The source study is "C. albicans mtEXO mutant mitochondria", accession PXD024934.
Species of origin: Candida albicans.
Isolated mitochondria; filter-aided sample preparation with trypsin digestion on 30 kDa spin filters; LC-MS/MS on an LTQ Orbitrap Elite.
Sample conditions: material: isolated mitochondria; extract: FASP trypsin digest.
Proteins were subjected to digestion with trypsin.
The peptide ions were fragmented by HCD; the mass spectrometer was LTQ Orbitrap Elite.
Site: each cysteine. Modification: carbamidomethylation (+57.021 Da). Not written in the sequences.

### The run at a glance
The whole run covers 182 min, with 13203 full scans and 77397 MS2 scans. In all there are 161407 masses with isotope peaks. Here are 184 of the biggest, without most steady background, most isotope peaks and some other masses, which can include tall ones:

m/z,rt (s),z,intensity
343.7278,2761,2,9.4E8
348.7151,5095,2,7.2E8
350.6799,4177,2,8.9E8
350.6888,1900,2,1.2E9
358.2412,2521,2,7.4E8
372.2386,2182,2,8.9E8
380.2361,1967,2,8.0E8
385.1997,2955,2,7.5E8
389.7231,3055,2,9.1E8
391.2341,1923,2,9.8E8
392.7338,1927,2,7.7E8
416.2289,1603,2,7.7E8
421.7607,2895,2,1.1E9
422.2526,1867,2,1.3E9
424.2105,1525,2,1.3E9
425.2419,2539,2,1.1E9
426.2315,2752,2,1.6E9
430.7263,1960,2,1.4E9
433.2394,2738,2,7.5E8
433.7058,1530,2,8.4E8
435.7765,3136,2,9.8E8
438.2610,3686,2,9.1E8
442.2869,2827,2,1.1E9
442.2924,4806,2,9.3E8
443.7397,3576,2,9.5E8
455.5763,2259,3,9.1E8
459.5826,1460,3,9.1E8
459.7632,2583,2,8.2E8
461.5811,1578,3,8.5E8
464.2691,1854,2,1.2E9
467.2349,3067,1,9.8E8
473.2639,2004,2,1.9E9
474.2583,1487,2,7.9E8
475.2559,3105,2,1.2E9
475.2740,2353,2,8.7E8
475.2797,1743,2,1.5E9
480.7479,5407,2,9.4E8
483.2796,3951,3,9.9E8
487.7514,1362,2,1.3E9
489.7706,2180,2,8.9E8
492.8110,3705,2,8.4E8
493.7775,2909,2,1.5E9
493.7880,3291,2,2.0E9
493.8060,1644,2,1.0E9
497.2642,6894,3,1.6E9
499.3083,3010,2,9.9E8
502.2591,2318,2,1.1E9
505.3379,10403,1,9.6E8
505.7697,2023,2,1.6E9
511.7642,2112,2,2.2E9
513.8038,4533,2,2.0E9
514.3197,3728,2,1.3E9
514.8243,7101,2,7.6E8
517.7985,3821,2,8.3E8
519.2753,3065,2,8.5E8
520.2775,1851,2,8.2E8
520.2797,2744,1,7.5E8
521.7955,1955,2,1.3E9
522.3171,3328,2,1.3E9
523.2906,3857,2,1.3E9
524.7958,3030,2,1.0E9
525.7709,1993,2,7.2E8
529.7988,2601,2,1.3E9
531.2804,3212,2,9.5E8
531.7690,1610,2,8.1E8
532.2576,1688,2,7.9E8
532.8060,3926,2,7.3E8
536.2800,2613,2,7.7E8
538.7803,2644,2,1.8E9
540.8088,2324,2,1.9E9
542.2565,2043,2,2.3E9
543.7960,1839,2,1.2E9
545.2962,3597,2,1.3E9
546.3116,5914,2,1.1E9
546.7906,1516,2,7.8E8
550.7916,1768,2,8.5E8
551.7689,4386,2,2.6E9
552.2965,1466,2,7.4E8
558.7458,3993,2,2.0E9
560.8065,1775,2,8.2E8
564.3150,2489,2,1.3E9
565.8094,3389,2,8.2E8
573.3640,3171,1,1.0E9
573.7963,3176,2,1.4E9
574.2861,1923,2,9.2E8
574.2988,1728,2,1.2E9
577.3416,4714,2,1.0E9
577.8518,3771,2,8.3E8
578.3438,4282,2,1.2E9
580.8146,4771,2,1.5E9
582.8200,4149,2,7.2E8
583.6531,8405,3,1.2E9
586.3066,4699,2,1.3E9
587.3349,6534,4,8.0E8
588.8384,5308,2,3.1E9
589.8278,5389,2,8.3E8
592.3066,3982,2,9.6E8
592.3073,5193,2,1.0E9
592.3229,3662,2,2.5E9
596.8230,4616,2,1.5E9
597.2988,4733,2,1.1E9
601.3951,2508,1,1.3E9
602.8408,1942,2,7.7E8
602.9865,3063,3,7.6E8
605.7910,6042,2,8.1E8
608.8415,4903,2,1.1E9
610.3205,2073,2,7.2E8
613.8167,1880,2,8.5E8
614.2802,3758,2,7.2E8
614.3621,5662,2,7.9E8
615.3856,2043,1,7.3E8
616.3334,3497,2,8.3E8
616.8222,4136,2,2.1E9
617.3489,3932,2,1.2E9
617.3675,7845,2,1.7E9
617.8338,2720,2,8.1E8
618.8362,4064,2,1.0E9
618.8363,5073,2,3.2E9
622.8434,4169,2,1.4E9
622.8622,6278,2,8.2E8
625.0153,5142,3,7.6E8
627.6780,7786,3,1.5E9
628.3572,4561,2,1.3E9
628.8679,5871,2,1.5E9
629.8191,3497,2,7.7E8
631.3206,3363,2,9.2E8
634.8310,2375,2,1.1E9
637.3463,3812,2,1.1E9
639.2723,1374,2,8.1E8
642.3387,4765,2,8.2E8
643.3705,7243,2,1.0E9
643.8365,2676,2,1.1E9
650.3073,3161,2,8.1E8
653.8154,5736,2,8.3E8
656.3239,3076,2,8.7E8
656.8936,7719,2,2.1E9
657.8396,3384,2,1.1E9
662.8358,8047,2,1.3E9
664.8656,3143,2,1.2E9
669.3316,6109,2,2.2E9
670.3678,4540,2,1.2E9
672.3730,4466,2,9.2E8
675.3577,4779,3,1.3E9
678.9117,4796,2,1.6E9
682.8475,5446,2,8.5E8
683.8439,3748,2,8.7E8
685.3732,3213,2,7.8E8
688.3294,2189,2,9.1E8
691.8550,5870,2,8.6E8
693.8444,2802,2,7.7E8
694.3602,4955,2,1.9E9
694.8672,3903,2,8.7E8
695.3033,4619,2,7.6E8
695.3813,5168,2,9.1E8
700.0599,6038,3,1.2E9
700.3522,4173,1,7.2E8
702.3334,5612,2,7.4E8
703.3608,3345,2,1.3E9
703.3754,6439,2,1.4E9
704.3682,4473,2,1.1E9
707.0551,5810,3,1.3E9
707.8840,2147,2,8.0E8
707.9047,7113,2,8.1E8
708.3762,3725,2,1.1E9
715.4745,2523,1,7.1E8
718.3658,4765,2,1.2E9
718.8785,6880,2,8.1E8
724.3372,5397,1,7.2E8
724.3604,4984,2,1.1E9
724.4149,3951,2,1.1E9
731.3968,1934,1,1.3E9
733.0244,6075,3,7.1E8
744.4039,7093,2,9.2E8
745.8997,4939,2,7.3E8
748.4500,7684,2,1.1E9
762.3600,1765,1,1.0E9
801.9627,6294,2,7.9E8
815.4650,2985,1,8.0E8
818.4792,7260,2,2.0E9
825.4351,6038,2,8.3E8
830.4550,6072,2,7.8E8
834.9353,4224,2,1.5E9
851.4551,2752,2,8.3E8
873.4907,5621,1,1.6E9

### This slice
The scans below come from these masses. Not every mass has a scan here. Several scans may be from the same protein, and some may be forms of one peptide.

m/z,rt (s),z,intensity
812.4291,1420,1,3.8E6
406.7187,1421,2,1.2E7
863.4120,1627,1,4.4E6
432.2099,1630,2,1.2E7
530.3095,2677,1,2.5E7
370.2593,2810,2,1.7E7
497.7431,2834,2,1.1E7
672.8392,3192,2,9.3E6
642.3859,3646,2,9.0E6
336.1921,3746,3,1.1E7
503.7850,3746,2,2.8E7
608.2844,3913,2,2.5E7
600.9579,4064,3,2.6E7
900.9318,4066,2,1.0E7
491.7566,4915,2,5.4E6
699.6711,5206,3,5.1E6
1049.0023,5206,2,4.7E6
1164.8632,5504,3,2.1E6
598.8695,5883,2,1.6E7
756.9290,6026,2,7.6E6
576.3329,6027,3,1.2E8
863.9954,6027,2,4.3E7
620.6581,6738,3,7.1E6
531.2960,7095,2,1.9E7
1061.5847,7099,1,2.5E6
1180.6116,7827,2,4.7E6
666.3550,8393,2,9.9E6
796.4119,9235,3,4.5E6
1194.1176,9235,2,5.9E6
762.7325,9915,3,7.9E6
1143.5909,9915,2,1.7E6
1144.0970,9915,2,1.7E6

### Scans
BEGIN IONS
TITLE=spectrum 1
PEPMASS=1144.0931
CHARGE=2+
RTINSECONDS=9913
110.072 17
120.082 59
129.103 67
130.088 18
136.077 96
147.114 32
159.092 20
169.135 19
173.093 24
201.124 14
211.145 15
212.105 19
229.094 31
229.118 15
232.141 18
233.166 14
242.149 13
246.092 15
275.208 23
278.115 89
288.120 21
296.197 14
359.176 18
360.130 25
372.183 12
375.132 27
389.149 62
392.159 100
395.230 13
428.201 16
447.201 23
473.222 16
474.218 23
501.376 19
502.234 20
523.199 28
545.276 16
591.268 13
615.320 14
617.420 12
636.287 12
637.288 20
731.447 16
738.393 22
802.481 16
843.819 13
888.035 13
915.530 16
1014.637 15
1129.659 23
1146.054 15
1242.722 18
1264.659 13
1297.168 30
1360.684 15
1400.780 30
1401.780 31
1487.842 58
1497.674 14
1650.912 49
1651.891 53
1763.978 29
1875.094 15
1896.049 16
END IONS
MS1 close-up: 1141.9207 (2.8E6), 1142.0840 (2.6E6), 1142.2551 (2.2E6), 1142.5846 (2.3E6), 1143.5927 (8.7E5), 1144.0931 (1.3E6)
Marked peaks: {"147.114": "y1 +K", "275.208": "y2 +K", "501.376": "y4 +IL", "802.481": "y7 +ADD", "1014.637": "y9 +VL", "1129.659": "y10 +D", "1242.722": "y11 +I", "1400.780": "y13 +SA", "1487.842": "y14 +S", "1650.912": "y15 +Y", "1763.978": "y16 +L", "278.115": "b2 +YN", "392.159": "b3 +N", "523.199": "b4 +M", "636.287": "b5 +L", "129.103": "y1-H2O", "130.088": "y1-NH3", "375.132": "b3-NH3", "201.124": "internal-ID-CO", "229.094": "internal-NN", "229.118": "internal-ID", "246.092": "internal-NM", "359.176": "internal-NML", "473.222": "internal-NNML", "136.077": "imm(Y)", "637.288": "b5 iso1", "1401.780": "y13 iso1"}
Leading candidate: YNNMLYSSAIDVLADDILKK at M+1 (99%)

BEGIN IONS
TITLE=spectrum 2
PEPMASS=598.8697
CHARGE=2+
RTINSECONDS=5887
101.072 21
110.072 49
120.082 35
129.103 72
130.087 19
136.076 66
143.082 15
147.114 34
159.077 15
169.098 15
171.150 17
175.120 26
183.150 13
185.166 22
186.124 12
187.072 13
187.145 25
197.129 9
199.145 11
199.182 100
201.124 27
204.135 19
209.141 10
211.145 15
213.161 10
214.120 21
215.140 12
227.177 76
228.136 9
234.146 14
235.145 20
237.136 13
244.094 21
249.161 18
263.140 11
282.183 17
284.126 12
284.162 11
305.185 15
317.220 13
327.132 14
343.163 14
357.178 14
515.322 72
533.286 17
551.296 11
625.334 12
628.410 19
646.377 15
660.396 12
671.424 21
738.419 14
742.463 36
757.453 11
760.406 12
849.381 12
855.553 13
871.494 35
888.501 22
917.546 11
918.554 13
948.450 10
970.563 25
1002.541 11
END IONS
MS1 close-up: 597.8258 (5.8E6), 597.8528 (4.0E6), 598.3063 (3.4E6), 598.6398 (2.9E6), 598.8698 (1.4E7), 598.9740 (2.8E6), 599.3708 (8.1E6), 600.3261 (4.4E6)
Marked peaks: {"147.114": "y1 +K", "234.146": "y2 +S", "305.185": "y3 +A", "515.322": "y5 +PL", "628.410": "y6 +L", "757.453": "y7 +E", "871.494": "y8 +N", "970.563": "y9 +V", "227.177": "b2 +LL", "129.103": "y1-H2O", "130.087": "y1-NH3", "249.161": "y5-H2O++", "199.182": "a2", "282.183": "internal-PLA", "343.163": "internal-VNE", "357.178": "internal-NEL"}
Leading candidate: LLVNELPLASK (99%)

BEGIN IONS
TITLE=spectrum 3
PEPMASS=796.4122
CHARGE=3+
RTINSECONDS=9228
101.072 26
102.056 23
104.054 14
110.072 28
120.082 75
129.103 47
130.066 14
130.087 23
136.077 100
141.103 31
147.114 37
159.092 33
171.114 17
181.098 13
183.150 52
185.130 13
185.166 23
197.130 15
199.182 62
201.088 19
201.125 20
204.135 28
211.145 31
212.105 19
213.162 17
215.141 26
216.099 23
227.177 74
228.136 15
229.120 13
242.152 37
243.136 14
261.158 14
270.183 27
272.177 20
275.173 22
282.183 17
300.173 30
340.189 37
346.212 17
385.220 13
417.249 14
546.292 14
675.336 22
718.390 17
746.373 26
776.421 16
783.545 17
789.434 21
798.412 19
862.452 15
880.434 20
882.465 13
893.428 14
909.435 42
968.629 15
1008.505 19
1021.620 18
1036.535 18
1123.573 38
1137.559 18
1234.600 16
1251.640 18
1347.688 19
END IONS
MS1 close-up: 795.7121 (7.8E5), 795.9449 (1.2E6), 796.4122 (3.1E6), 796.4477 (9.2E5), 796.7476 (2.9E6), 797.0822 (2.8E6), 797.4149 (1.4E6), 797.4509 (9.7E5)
Marked peaks: {"147.114": "y1 +K", "204.135": "y2 +G", "275.173": "y3 +A", "346.212": "y4 +A", "417.249": "y5 +A", "546.292": "y6 +E", "675.336": "y7 +E", "746.373": "y8 +A", "909.435": "y9 +Y", "1008.505": "y10 +V", "1137.559": "y11 +E", "1347.688": "y13 +PL", "300.173": "b2 +LW", "129.103": "y1-H2O", "130.087": "y1-NH3", "272.177": "a2", "282.183": "internal-PLA", "340.189": "internal-PLE", "102.056": "imm(E)", "136.077": "imm(Y)", "159.092": "imm(W)"}
Leading candidate: LWAETPLAASPLEVYAEEAAAGK (99%)

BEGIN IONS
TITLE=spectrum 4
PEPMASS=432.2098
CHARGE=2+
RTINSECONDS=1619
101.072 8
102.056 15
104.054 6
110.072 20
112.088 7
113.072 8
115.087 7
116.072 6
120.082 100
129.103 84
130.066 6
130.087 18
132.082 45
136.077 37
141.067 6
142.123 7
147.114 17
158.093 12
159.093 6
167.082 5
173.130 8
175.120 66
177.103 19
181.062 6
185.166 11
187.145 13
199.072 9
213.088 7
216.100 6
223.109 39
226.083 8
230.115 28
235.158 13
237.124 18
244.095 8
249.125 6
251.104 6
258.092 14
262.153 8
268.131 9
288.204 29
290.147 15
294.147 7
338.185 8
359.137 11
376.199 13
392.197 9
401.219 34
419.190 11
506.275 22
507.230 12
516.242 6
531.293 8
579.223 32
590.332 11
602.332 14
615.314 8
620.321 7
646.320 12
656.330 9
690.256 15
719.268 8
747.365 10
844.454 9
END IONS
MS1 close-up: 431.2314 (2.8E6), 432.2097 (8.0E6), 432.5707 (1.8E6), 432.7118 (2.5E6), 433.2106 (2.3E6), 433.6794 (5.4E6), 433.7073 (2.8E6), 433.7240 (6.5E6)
Marked peaks: {"175.120": "y1 +R", "262.153": "y2 +S", "376.199": "y3 +N", "620.321": "y5 +LM", "244.095": "b2 +EN", "158.093": "y1-NH3", "226.083": "b2-H2O", "102.056": "a1", "216.100": "a2", "104.054": "imm(M)", "112.088": "imm(R-NH3)"}
Leading candidate: ENLMNSR (85%)

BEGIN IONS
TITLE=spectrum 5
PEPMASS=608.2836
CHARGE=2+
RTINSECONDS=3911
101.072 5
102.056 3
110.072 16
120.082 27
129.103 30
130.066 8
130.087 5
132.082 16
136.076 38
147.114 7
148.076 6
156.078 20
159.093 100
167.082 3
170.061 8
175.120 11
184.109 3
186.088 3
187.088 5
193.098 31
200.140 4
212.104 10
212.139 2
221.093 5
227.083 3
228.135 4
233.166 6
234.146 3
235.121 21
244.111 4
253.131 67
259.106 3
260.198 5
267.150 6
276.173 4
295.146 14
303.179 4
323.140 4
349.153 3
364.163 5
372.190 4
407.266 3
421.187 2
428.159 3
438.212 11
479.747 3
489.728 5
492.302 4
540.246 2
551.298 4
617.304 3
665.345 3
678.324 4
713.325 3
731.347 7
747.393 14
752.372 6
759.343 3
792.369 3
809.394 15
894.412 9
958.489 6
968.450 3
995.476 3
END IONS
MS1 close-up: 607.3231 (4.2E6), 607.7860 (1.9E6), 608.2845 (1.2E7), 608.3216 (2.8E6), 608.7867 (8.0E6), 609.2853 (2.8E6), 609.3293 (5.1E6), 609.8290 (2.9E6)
Marked peaks: {"156.078": "y1 +H", "253.131": "y2 +P", "438.212": "y4 +GQ", "551.298": "y5 +L", "665.345": "y6 +N", "752.372": "y7 +S", "809.394": "y8 +G", "995.476": "y9 +W", "221.093": "b2 +GY", "235.121": "y2-H2O", "364.163": "y3-NH3", "421.187": "y4-NH3", "792.369": "y8-NH3", "489.728": "y9-NH3++", "193.098": "a2", "186.088": "internal-GQ", "200.140": "internal-NL-CO", "228.135": "internal-NL", "244.111": "internal-WG", "259.106": "internal-GSN", "372.190": "internal-GSNL", "101.072": "imm(Q)", "110.072": "imm(H)", "136.076": "imm(Y)", "159.093": "imm(W)"}
Leading candidate: GYWGSNLGQPH (99%)

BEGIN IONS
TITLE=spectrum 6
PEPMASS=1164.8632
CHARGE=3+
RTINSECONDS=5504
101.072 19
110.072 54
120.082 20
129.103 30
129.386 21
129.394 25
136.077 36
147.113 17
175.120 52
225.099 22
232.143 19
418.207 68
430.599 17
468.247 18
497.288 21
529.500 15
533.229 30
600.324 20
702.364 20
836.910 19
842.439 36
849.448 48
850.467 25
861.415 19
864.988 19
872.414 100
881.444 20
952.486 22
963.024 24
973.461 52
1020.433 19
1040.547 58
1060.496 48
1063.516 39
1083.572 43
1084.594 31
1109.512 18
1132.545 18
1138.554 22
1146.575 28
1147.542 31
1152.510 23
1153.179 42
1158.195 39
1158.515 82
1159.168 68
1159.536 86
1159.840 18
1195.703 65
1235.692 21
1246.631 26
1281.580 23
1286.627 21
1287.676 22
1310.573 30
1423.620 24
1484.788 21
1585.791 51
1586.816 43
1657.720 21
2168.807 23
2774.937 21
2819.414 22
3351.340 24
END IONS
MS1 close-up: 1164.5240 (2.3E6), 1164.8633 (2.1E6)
Marked peaks: {"175.120": "y1 +R", "418.207": "y3 +QD", "533.229": "y4 +D", "872.414": "y7 +PEI", "973.461": "y8 +T", "1060.496": "y9 +S", "1657.720": "y14", "842.439": "b7", "1083.572": "b9 +QL", "1246.631": "b10 +Y", "1310.573": "b22++", "1423.620": "b24++ +PE", "952.486": "b8-H2O", "1158.515": "p-H2O+++", "101.072": "imm(Q)", "110.072": "imm(H)", "136.077": "imm(Y)"}
Leading candidate: RESLNLEQLYSDEQEN[Deamidated]EESHSTPEIDQDR at M+1 (60%); else RESLNLEQLYSDEQENEESHSTPEIDQDR at M+2 (25%); else RESLNLEQLYSDEQ[Deamidated]ENEESHSTPEIDQDR at M+1 (5%)

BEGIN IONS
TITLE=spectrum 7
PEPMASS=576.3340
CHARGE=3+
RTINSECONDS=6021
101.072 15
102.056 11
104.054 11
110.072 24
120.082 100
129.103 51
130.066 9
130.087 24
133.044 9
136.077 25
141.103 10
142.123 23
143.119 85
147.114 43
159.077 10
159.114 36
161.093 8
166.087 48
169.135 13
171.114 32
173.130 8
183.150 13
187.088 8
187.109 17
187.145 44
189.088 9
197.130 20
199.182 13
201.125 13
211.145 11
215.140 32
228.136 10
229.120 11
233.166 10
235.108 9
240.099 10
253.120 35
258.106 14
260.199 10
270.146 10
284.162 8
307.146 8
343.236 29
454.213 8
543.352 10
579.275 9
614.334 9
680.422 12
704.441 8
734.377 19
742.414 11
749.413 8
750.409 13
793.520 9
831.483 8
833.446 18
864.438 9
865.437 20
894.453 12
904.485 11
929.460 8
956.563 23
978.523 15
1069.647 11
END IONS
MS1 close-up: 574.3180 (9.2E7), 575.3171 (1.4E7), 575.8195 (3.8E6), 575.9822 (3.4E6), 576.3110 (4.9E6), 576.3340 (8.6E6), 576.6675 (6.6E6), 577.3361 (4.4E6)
Marked peaks: {"147.114": "y1 +K", "343.236": "y3 +PV", "543.352": "y5 +SL", "956.563": "y8 +YLH", "1069.647": "y9 +I", "215.140": "b2 +IT", "129.103": "y1-H2O", "130.087": "y1-NH3", "197.130": "b2-H2O", "284.162": "b3-H2O", "187.145": "a2", "101.072": "imm(Q)", "102.056": "imm(E)", "110.072": "imm(H)", "136.077": "imm(Y)"}
Leading candidate: ITSVEQIYLHSLPVK (99%)

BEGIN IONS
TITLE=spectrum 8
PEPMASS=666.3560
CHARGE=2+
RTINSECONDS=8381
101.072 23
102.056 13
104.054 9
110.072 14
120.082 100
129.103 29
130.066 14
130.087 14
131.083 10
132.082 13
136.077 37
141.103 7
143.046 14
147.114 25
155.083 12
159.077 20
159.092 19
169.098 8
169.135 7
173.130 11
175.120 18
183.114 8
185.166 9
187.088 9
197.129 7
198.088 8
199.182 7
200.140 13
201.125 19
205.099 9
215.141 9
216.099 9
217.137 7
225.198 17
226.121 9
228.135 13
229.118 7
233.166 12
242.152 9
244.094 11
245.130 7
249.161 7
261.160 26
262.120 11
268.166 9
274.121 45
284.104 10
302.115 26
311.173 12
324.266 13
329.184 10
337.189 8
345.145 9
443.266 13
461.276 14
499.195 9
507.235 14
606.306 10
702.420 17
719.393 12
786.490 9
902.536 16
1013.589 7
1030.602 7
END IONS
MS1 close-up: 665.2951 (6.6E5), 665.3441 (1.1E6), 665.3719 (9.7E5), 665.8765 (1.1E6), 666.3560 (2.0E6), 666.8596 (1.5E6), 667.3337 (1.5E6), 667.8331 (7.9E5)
Marked peaks: {"147.114": "y1 +K", "261.160": "y2 +N", "461.276": "y4 +SL", "702.420": "y6 +LQ", "902.536": "y8 +SI", "1030.602": "y9 +Q", "302.115": "b2 +DW", "129.103": "y1-H2O", "130.087": "y1-NH3", "443.266": "y4-H2O", "1013.589": "y9-NH3", "284.104": "b2-H2O", "499.195": "b4-H2O", "274.121": "a2", "311.173": "internal-QSI-H2O", "329.184": "internal-QSI", "101.072": "imm(Q)", "159.092": "imm(W)"}
Leading candidate: DWQSILQSLNK (99%)

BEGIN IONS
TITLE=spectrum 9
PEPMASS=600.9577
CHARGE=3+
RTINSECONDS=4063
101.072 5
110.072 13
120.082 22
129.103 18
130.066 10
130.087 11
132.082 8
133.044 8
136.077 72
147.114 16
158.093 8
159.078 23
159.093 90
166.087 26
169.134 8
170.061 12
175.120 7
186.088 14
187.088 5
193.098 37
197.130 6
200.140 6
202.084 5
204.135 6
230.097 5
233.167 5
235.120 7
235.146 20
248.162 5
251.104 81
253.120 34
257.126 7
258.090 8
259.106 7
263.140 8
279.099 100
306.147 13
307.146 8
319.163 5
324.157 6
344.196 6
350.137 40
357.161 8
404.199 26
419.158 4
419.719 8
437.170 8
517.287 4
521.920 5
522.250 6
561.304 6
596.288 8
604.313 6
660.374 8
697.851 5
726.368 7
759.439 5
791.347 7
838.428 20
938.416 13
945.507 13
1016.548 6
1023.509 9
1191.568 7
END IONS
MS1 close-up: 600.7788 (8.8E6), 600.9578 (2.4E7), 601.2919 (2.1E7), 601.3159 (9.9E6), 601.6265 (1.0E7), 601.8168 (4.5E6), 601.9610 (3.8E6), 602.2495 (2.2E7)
Marked peaks: {"147.114": "y1 +K", "307.146": "y2 +C", "404.199": "y3 +P", "517.287": "y4 +L", "604.313": "y5 +S", "838.428": "y7 +PH", "419.719": "y7++", "1023.509": "y9 +GQ", "697.851": "y13++", "129.103": "y1-H2O", "130.087": "y1-NH3", "193.098": "a2", "259.106": "internal-GSN", "101.072": "imm(Q)", "110.072": "imm(H)", "133.044": "imm(C(cam))", "136.077": "imm(Y)", "159.093": "imm(W)"}
Leading candidate: GYWGSNLGQPHSLPCK (99%)

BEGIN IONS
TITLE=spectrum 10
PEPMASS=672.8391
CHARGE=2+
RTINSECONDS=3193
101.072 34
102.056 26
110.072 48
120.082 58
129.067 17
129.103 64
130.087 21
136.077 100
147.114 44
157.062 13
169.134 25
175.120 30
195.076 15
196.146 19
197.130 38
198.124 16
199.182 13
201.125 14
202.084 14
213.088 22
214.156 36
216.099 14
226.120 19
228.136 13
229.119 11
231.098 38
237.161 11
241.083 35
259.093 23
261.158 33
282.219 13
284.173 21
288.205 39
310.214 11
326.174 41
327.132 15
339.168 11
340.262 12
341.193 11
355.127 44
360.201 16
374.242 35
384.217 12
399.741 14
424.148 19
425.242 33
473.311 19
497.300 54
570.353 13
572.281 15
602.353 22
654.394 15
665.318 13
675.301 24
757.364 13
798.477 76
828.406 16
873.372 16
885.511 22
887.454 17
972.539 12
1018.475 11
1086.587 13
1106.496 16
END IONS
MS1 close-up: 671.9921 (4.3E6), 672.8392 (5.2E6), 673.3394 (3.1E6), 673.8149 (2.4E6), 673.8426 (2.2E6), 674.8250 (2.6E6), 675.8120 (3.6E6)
Marked peaks: {"147.114": "y1 +K", "261.158": "y2 +N", "374.242": "y3 +L", "473.311": "y4 +V", "602.353": "y5 +E", "798.477": "y7 +PV", "399.741": "y7++", "885.511": "y8 +S", "972.539": "y9 +S", "1086.587": "y10 +N", "259.093": "b2 +EE", "129.103": "y1-H2O", "130.087": "y1-NH3", "241.083": "b2-H2O", "355.127": "b3-H2O", "102.056": "a1", "231.098": "a2", "326.174": "internal-PVE", "425.242": "internal-PVEV"}
Leading candidate: EENSSPVEVLNK (99%)

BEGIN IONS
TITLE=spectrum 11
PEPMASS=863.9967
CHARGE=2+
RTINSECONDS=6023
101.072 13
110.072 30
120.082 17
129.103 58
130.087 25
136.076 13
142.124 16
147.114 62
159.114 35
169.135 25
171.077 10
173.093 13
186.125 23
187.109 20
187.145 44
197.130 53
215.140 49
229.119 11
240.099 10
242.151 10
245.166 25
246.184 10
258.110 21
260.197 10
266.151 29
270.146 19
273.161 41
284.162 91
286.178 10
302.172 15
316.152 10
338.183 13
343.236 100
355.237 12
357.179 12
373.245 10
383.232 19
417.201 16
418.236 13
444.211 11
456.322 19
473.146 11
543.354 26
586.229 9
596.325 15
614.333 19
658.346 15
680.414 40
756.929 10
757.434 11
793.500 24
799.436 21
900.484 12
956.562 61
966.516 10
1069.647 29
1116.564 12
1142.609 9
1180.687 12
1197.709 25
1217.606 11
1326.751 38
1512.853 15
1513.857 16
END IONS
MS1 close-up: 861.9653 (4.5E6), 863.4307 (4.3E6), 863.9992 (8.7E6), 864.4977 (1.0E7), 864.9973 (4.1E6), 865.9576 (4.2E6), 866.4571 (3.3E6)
The same neutral mass as scan 7, at another charge and at about the same time. Shared peaks include that scan's b2, y1, y3, y5, y8 and y9.
Marked peaks: {"147.114": "y1 +K", "246.184": "y2 +V", "343.236": "y3 +P", "456.322": "y4 +L", "543.354": "y5 +S", "680.414": "y6 +H", "793.500": "y7 +L", "956.562": "y8 +Y", "1069.647": "y9 +I", "1197.709": "y10 +Q", "1326.751": "y11 +E", "1512.853": "y13 +SV", "756.929": "y13++", "215.140": "b2 +IT", "302.172": "b3 +S", "658.346": "b6 +VEQ", "129.103": "y1-H2O", "130.087": "y1-NH3", "1180.687": "y10-NH3", "197.130": "b2-H2O", "284.162": "b3-H2O", "383.232": "b4-H2O", "187.145": "a2", "159.114": "internal-SV-CO", "187.109": "internal-SV", "229.119": "internal-VE", "240.099": "internal-EQ-H2O", "242.151": "internal-QI", "258.110": "internal-EQ", "316.152": "internal-SVE", "338.183": "internal-LHS", "357.179": "internal-VEQ", "417.201": "internal-TSVE", "444.211": "internal-SVEQ", "101.072": "imm(Q)", "110.072": "imm(H)", "136.076": "imm(Y)", "757.434": "y13++ iso1", "1513.857": "y13 iso1"}
Leading candidate: ITSVEQIYLHSLPVK (99%)

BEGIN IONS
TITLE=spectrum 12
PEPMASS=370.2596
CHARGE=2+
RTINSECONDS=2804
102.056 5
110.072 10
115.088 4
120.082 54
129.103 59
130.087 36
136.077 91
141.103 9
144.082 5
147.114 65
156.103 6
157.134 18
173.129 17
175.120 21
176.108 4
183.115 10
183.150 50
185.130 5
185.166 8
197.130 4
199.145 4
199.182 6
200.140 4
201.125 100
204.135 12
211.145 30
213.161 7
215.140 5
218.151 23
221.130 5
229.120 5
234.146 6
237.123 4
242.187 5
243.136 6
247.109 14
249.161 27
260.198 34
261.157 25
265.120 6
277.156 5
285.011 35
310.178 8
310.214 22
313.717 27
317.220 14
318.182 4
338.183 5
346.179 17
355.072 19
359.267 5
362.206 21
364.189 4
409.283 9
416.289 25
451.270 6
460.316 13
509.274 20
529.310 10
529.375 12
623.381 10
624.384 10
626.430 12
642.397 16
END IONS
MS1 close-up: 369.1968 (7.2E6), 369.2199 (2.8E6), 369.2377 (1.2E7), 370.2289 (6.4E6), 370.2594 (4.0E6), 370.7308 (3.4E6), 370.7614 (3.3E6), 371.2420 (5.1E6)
Marked peaks: {"147.114": "y1 +K", "218.151": "y2 +A", "317.220": "y3 +V", "416.289": "y4 +V", "529.375": "y5 +I", "626.430": "y6 +P", "313.717": "y6++", "211.145": "b2 +IP", "129.103": "y1-H2O", "130.087": "y1-NH3", "200.140": "y2-H2O", "201.125": "y2-NH3", "183.150": "a2", "310.214": "internal-PIV", "409.283": "internal-PIVV"}
Leading candidate: IPIVVAK (99%)

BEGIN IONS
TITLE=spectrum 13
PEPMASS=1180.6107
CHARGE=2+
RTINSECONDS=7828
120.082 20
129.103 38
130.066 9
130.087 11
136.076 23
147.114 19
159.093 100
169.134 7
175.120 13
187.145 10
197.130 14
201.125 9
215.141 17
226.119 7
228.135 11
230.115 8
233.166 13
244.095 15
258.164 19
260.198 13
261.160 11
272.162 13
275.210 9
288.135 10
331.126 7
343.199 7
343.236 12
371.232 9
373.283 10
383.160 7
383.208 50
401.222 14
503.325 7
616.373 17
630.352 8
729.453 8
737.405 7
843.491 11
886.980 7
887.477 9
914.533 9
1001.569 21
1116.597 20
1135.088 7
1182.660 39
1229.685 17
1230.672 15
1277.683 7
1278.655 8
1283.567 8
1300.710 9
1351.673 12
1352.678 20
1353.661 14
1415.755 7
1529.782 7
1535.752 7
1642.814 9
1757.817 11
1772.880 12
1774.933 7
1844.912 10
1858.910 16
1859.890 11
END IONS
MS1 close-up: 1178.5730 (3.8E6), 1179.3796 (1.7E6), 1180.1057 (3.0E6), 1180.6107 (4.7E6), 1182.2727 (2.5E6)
Marked peaks: {"147.114": "y1 +K", "260.198": "y2 +I", "373.283": "y3 +I", "616.373": "y5 +NE", "729.453": "y6 +L", "843.491": "y7 +N", "914.533": "y8 +A", "1001.569": "y9 +S", "1116.597": "y10 +D", "1229.685": "y11 +L", "1300.710": "y12 +A", "1415.755": "y13 +N[Deamidated]", "1529.782": "y14 +N", "1772.880": "y16 +EN", "1859.890": "y17 +S", "215.141": "b2 +LT", "401.222": "b3 +W", "129.103": "y1-H2O", "130.087": "y1-NH3", "197.130": "b2-H2O", "383.208": "b3-H2O", "187.145": "a2", "228.135": "internal-NL", "244.095": "internal-EN", "288.135": "internal-TW", "331.126": "internal-SEN", "159.093": "imm(W)"}
Leading candidate: LTWVSENNN[Deamidated]ALDSANLNEIIK at M+1 (50%); else LTWVSENNNALDSANLNEIIK at M+2 (30%); else LTWVSENN[Deamidated]NALDSANLNEIIK at M+1 (5%)

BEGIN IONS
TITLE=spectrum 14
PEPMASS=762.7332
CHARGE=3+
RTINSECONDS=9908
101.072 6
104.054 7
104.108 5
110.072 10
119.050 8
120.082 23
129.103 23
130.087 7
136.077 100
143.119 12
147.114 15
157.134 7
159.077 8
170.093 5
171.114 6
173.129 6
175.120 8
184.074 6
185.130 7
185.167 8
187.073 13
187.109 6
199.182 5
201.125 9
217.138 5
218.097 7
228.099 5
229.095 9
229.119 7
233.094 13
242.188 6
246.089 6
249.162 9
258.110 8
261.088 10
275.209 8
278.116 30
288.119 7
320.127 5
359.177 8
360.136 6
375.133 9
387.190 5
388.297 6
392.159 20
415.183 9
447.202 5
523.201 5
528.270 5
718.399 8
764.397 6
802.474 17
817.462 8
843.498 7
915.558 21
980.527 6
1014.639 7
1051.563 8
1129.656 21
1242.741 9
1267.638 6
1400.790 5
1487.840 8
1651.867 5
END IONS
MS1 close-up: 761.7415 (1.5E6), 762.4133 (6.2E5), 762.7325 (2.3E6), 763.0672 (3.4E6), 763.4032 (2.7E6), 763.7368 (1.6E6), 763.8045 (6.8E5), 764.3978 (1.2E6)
Marked peaks: {"147.114": "y1 +K", "275.209": "y2 +K", "388.297": "y3 +L", "802.474": "y7", "915.558": "y8 +L", "1129.656": "y10 +DV", "1242.741": "y11 +I", "1487.840": "y14 +SSA", "278.116": "b2 +YN", "392.159": "b3 +N", "523.201": "b4 +M", "129.103": "y1-H2O", "130.087": "y1-NH3", "261.088": "b2-NH3", "375.133": "b3-NH3", "157.134": "internal-AI-CO", "159.077": "internal-SA", "185.130": "internal-AI", "187.073": "internal-AD", "201.125": "internal-ID-CO", "229.095": "internal-NN", "229.119": "internal-ID", "242.188": "internal-LK", "359.177": "internal-NML", "360.136": "internal-NNM", "387.190": "internal-SAID", "415.183": "internal-LADD", "104.054": "imm(M)", "136.077": "imm(Y)"}
Leading candidate: YNNMLYSSAIDVLADDILKK (99%)

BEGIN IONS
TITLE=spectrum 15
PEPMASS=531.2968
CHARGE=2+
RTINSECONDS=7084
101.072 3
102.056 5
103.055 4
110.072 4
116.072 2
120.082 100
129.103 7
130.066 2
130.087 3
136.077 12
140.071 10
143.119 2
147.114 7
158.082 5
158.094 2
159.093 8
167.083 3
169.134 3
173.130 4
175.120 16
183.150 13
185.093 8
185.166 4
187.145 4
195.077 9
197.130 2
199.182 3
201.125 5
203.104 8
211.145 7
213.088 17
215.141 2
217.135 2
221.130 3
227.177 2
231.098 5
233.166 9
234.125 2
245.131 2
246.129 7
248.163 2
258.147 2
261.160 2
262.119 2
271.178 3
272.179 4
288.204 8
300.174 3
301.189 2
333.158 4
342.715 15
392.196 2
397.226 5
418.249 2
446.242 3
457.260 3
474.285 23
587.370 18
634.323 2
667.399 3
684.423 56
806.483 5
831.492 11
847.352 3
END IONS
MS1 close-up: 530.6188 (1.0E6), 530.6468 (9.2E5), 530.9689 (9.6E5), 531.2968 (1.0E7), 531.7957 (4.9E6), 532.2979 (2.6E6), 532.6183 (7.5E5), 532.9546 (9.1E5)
Marked peaks: {"175.120": "y1 +R", "288.204": "y2 +L", "474.285": "y3 +W", "587.370": "y4 +L", "684.423": "y5 +P", "342.715": "y5++", "831.492": "y6 +F", "231.098": "b2 +ET", "158.094": "y1-NH3", "271.178": "y2-NH3", "457.260": "y3-NH3", "667.399": "y5-NH3", "213.088": "b2-H2O", "102.056": "a1", "203.104": "a2", "183.150": "internal-PL-CO", "211.145": "internal-PL", "217.135": "internal-FP-CO", "245.131": "internal-FP", "272.179": "internal-LW-CO", "300.174": "internal-LW", "397.226": "internal-PLW", "120.082": "imm(F)", "159.093": "imm(W)"}
Leading candidate: ETFPLWLR (99%)

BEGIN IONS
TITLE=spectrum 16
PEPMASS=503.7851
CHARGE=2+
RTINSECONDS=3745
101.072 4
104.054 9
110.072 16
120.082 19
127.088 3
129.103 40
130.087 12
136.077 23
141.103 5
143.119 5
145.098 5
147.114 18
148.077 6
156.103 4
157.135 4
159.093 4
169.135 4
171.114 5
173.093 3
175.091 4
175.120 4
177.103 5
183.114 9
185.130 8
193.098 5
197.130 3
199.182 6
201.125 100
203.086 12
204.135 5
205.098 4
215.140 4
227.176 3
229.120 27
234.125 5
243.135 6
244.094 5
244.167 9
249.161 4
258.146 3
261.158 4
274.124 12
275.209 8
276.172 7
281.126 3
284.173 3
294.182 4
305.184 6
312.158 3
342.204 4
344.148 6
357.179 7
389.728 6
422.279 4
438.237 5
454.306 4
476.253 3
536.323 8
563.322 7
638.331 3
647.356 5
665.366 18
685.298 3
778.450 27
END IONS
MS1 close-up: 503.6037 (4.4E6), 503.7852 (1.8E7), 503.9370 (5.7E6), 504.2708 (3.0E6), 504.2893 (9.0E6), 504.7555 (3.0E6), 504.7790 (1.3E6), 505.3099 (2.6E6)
Marked peaks: {"147.114": "y1 +K", "275.209": "y2 +K", "422.279": "y3 +F", "536.323": "y4 +N", "665.366": "y5 +E", "778.450": "y6 +L", "389.728": "y6++", "229.120": "b2 +DL", "342.204": "b3 +L", "129.103": "y1-H2O", "130.087": "y1-NH3", "647.356": "y5-H2O", "201.125": "a2", "199.182": "internal-LL-CO", "215.140": "internal-LE-CO", "227.176": "internal-LL", "243.135": "internal-LE", "244.094": "internal-EN", "276.172": "internal-FK", "357.179": "internal-LEN", "120.082": "imm(F)"}
Leading candidate: DLLENFKK (95%)

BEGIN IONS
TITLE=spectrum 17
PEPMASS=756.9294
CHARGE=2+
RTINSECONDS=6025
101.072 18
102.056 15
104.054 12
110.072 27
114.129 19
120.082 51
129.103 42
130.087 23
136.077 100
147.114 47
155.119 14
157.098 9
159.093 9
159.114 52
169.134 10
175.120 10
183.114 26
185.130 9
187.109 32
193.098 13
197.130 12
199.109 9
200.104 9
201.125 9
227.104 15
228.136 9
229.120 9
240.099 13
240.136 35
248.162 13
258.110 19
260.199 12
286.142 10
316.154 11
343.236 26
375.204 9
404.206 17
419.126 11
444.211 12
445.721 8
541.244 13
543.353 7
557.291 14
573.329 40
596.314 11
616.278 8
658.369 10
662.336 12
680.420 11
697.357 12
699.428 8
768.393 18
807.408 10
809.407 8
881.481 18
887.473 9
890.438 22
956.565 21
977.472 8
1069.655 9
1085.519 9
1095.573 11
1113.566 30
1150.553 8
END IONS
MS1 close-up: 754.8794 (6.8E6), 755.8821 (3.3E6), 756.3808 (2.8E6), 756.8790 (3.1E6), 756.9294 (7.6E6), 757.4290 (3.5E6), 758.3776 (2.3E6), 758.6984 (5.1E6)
Against scan 11, this peptide measures about 214.13 Da lighter. The two peak together, so the shorter may have broken off the longer in the ion source. Shared peaks include that scan's y1, y3, y5, y6, y8 and y9. Moved by the same mass: that scan's b6 to 444.211 (b4 here).
Marked peaks: {"147.114": "y1 +K", "343.236": "y3 +PV", "543.353": "y5 +SL", "680.420": "y6 +H", "956.565": "y8 +YL", "1069.655": "y9 +I", "187.109": "b2 +SV", "316.154": "b3 +E", "444.211": "b4 +Q", "557.291": "b5 +I", "129.103": "y1-H2O", "130.087": "y1-NH3", "159.114": "a2", "101.072": "imm(Q)", "102.056": "imm(E)", "110.072": "imm(H)", "136.077": "imm(Y)"}
Leading candidate: SVEQIYLHSLPVK (99%)

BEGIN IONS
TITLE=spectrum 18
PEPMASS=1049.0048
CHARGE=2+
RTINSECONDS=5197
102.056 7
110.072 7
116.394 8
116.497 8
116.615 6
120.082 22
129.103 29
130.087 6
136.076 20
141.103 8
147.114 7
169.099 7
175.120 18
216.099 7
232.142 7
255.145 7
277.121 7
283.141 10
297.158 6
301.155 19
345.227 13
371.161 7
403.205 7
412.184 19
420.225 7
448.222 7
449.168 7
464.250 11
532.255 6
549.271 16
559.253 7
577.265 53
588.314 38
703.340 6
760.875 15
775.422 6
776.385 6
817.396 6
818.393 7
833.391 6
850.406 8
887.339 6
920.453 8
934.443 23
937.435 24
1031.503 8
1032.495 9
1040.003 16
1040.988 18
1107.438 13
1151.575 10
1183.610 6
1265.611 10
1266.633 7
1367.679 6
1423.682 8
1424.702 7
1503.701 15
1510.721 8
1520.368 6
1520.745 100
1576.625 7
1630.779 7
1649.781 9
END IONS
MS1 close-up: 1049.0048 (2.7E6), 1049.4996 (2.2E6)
Marked peaks: {"175.120": "y1 +R", "232.142": "y2 +G", "345.227": "y3 +L", "588.314": "y5 +NE", "703.340": "y6 +D", "850.406": "y7 +F", "937.435": "y8 +S", "1151.575": "y10 +TI", "1265.611": "y11 +N", "1423.682": "y13 +GT", "1520.745": "y14 +P", "760.875": "y14++", "1649.781": "y15 +E", "301.155": "b3 +KGD", "448.222": "b4 +F", "577.265": "b5 +E", "833.391": "y7-NH3", "1503.701": "y14-NH3", "169.099": "b2-NH3", "283.141": "b3-H2O", "559.253": "b5-H2O", "420.225": "a4", "549.271": "a5", "1040.003": "p-H2O++", "216.099": "internal-TN", "277.121": "internal-FE", "449.168": "internal-GDFE", "102.056": "imm(E)", "120.082": "imm(F)"}
Leading candidate: KGDFEPGTNTISFDNELGR (99%)

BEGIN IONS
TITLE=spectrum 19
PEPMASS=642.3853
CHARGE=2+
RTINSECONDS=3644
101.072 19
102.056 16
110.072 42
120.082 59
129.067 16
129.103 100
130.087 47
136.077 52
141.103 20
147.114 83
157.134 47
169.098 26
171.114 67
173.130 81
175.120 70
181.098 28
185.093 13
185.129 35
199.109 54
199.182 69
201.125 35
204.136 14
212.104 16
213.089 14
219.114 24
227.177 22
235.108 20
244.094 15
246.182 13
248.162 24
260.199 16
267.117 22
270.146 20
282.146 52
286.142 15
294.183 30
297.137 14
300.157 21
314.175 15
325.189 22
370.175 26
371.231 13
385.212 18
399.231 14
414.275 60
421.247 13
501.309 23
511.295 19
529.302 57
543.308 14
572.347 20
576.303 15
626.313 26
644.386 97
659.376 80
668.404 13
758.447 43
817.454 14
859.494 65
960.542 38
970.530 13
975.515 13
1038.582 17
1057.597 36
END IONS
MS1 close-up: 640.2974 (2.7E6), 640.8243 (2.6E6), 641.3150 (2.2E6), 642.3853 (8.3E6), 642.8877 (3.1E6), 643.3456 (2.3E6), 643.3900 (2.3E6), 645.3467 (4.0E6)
Marked peaks: {"147.114": "y1 +K", "246.182": "y2 +V", "414.275": "y4 +PA", "501.309": "y5 +S", "572.347": "y6 +A", "659.376": "y7 +S", "758.447": "y8 +V", "859.494": "y9 +T", "960.542": "y10 +T", "1057.597": "y11 +P", "529.302": "y11++", "227.177": "b2 +LL", "1038.582": "b11", "129.103": "y1-H2O", "130.087": "y1-NH3", "421.247": "y9-H2O++", "199.182": "a2", "282.146": "internal-PTT-H2O", "300.157": "internal-PTT"}
Leading candidate: LLPTTVSASPAVK (99%)

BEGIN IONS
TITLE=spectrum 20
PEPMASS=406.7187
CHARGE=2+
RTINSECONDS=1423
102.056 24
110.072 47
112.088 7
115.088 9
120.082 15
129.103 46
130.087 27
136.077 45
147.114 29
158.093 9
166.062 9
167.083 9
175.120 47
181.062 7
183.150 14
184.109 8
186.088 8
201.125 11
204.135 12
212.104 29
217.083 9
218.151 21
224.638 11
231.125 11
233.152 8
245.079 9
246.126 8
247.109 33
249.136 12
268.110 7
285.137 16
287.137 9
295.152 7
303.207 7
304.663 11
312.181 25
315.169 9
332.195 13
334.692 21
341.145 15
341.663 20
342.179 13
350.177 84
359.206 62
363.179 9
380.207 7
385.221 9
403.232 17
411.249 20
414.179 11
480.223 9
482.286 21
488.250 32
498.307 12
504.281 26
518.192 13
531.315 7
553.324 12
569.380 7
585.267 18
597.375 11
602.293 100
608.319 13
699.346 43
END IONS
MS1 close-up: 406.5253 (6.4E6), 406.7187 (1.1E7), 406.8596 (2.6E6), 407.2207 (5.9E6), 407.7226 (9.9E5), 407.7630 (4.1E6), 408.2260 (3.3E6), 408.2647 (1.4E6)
Marked peaks: {"175.120": "y1 +R", "359.206": "y3 +PS", "488.250": "y4 +E", "602.293": "y5 +N", "699.346": "y6 +P", "350.177": "y6++", "158.093": "y1-NH3", "342.179": "y3-NH3", "585.267": "y5-NH3", "341.663": "y6-NH3++", "183.150": "a2", "341.145": "internal-PNE", "102.056": "imm(E)", "112.088": "imm(R-NH3)"}
Leading candidate: LPNEPSR (99%)

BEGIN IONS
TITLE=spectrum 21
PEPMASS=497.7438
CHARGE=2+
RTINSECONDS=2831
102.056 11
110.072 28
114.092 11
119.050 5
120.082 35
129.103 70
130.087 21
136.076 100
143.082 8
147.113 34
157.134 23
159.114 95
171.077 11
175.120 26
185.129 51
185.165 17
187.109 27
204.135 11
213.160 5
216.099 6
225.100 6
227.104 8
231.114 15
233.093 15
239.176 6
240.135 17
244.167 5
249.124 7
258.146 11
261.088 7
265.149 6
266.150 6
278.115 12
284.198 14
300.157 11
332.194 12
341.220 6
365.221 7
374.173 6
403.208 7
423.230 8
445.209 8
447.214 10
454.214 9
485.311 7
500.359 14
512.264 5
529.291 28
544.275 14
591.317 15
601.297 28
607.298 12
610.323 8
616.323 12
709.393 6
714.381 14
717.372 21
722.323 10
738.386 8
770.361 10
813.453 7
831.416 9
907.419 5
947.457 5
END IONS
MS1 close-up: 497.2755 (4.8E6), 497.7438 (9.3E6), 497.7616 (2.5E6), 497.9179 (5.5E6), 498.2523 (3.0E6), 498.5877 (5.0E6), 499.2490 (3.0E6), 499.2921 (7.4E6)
Marked peaks: {"175.120": "y1 +R", "529.291": "y4 +PWA", "265.149": "y4++", "616.323": "y5 +S", "717.372": "y6 +T", "831.416": "y7 +N", "278.115": "b2 +YN", "512.264": "y4-NH3", "261.088": "b2-NH3", "136.076": "imm(Y)"}
Leading candidate: YNTSPWAR (99%)

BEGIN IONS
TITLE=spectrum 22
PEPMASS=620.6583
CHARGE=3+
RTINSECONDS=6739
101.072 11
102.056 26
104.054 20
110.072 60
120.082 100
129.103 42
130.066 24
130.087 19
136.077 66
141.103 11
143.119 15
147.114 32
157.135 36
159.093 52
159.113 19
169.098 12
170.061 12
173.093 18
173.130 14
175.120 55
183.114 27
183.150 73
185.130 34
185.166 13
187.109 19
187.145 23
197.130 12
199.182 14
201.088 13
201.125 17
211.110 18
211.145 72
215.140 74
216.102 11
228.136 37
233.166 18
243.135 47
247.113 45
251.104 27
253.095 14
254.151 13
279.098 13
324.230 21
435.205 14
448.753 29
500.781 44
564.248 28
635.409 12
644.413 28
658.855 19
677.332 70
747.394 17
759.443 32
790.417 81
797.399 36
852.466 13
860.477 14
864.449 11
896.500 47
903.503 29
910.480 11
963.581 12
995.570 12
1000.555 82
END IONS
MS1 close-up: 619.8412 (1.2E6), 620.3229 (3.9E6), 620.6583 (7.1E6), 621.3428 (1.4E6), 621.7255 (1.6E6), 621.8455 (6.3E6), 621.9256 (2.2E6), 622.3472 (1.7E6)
Marked peaks: {"175.120": "y1 +R", "644.413": "y6", "759.443": "y7 +D", "896.500": "y8 +H", "448.753": "y8++", "995.570": "y9 +V", "658.855": "y12++ +GYT", "228.136": "b2 +LN", "211.110": "b2-NH3", "102.056": "imm(E)", "110.072": "imm(H)", "136.077": "imm(Y)", "159.093": "imm(W)"}
Leading candidate: LNWEGYTVHDAATILR at M+1 (90%)

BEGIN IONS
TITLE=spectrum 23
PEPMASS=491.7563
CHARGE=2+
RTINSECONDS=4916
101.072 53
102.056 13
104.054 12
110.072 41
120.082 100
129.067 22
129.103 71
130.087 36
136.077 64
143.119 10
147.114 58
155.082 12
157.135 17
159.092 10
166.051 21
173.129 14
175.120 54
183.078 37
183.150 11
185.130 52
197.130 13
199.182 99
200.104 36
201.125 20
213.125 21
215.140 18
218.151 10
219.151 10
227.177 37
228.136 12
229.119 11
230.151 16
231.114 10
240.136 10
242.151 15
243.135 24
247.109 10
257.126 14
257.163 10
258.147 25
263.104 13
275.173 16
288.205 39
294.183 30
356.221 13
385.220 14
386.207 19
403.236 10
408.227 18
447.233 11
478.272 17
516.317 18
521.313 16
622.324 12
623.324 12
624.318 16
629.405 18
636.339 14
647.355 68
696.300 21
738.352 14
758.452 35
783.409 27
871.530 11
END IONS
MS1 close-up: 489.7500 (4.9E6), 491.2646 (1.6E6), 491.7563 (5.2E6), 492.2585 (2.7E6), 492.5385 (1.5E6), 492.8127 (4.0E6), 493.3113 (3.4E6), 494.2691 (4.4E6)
Marked peaks: {"147.114": "y1 +K", "294.183": "y2 +F", "408.227": "y3 +N", "521.313": "y4 +L", "636.339": "y5 +D", "783.409": "y6 +F", "200.104": "b2 +AQ", "129.103": "y1-H2O", "130.087": "y1-NH3", "447.233": "y7-H2O++", "183.078": "b2-NH3", "101.072": "imm(Q)", "120.082": "imm(F)"}
Leading candidate: AQFDLNFK (99%)

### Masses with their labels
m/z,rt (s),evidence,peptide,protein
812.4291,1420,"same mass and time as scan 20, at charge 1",LPNEPSR,Eukaryotic translation initiation factor 3 subunit H (Q5ADU3)
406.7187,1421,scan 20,LPNEPSR,Eukaryotic translation initiation factor 3 subunit H (Q5ADU3)
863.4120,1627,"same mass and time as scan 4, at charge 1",ENLMNSR,SAC7
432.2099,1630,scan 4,ENLMNSR,SAC7
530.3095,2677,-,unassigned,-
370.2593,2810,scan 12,IPIVVAK,SAC7
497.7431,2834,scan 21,YNTSPWAR,ATP25
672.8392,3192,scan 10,EENSSPVEVLNK,ATP25
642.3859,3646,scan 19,LLPTTVSASPAVK,SAC7
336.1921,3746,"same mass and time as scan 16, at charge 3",DLLENFKK,Eukaryotic translation initiation factor 3 subunit H (Q5ADU3)
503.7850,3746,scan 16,DLLENFKK,Eukaryotic translation initiation factor 3 subunit H (Q5ADU3)
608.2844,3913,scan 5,GYWGSNLGQPH,RPS21
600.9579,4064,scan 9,GYWGSNLGQPHSLPCK,RPS21
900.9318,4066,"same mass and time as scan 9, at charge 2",GYWGSNLGQPHSLPCK,RPS21
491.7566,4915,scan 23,AQFDLNFK,ATP25
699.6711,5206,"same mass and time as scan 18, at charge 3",KGDFEPGTNTISFDNELGR,ATP25
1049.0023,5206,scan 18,KGDFEPGTNTISFDNELGR,ATP25
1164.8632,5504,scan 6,RESLNLEQLYSDEQEN[Deamidated]EESHSTPEIDQDR at M+1 (uncertain),ATP25
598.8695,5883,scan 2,LLVNELPLASK,SAC7
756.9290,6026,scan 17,SVEQIYLHSLPVK,RPS21
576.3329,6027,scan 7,ITSVEQIYLHSLPVK,RPS21
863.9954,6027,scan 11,ITSVEQIYLHSLPVK,RPS21
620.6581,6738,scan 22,LNWEGYTVHDAATILR at M+1,SAC7
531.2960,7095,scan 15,ETFPLWLR,ATP25
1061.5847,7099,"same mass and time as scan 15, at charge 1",ETFPLWLR,ATP25
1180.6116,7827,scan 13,LTWVSENNN[Deamidated]ALDSANLNEIIK at M+1 (uncertain),ATP25
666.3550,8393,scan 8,DWQSILQSLNK,ATP25
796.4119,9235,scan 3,LWAETPLAASPLEVYAEEAAAGK,RPS21
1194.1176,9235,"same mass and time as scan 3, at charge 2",LWAETPLAASPLEVYAEEAAAGK,RPS21
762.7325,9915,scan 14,YNNMLYSSAIDVLADDILKK,Eukaryotic translation initiation factor 3 subunit H (Q5ADU3)
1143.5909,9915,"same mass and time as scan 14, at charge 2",YNNMLYSSAIDVLADDILKK,Eukaryotic translation initiation factor 3 subunit H (Q5ADU3)
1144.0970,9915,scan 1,YNNMLYSSAIDVLADDILKK at M+1,Eukaryotic translation initiation factor 3 subunit H (Q5ADU3)

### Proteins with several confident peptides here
- Scans 1, 14, 16 and 20: 3 peptides of Eukaryotic translation initiation factor 3 subunit H (CAALFM_C307420WA, Q5ADU3). These scans cover residues 78-85 and 283-309 of its 328 residues.
- Scans 2, 4, 12, 19 and 22: 5 peptides of Sac7p (SAC7, A0A1D8PQG5). These scans cover residues 214-220, 262-277, 413-423, 442-448 and 488-500 of its 615 residues.
- Scans 3, 5, 7, 9, 11 and 17: 5 peptides of Small ribosomal subunit protein uS5 (RPS21, Q5A900). These scans cover residues 45-59, 137-152 and 224-246 of its 249 residues.
- Scans 6, 8, 10, 13, 15, 18, 21 and 23: 8 peptides of ATPase synthesis protein 25, mitochondrial (ATP25, Q59UH7). These scans cover residues 56-67, 212-240, 282-289, 401-421, 423-441, 457-464, 483-493 and 564-571 of its 580 residues.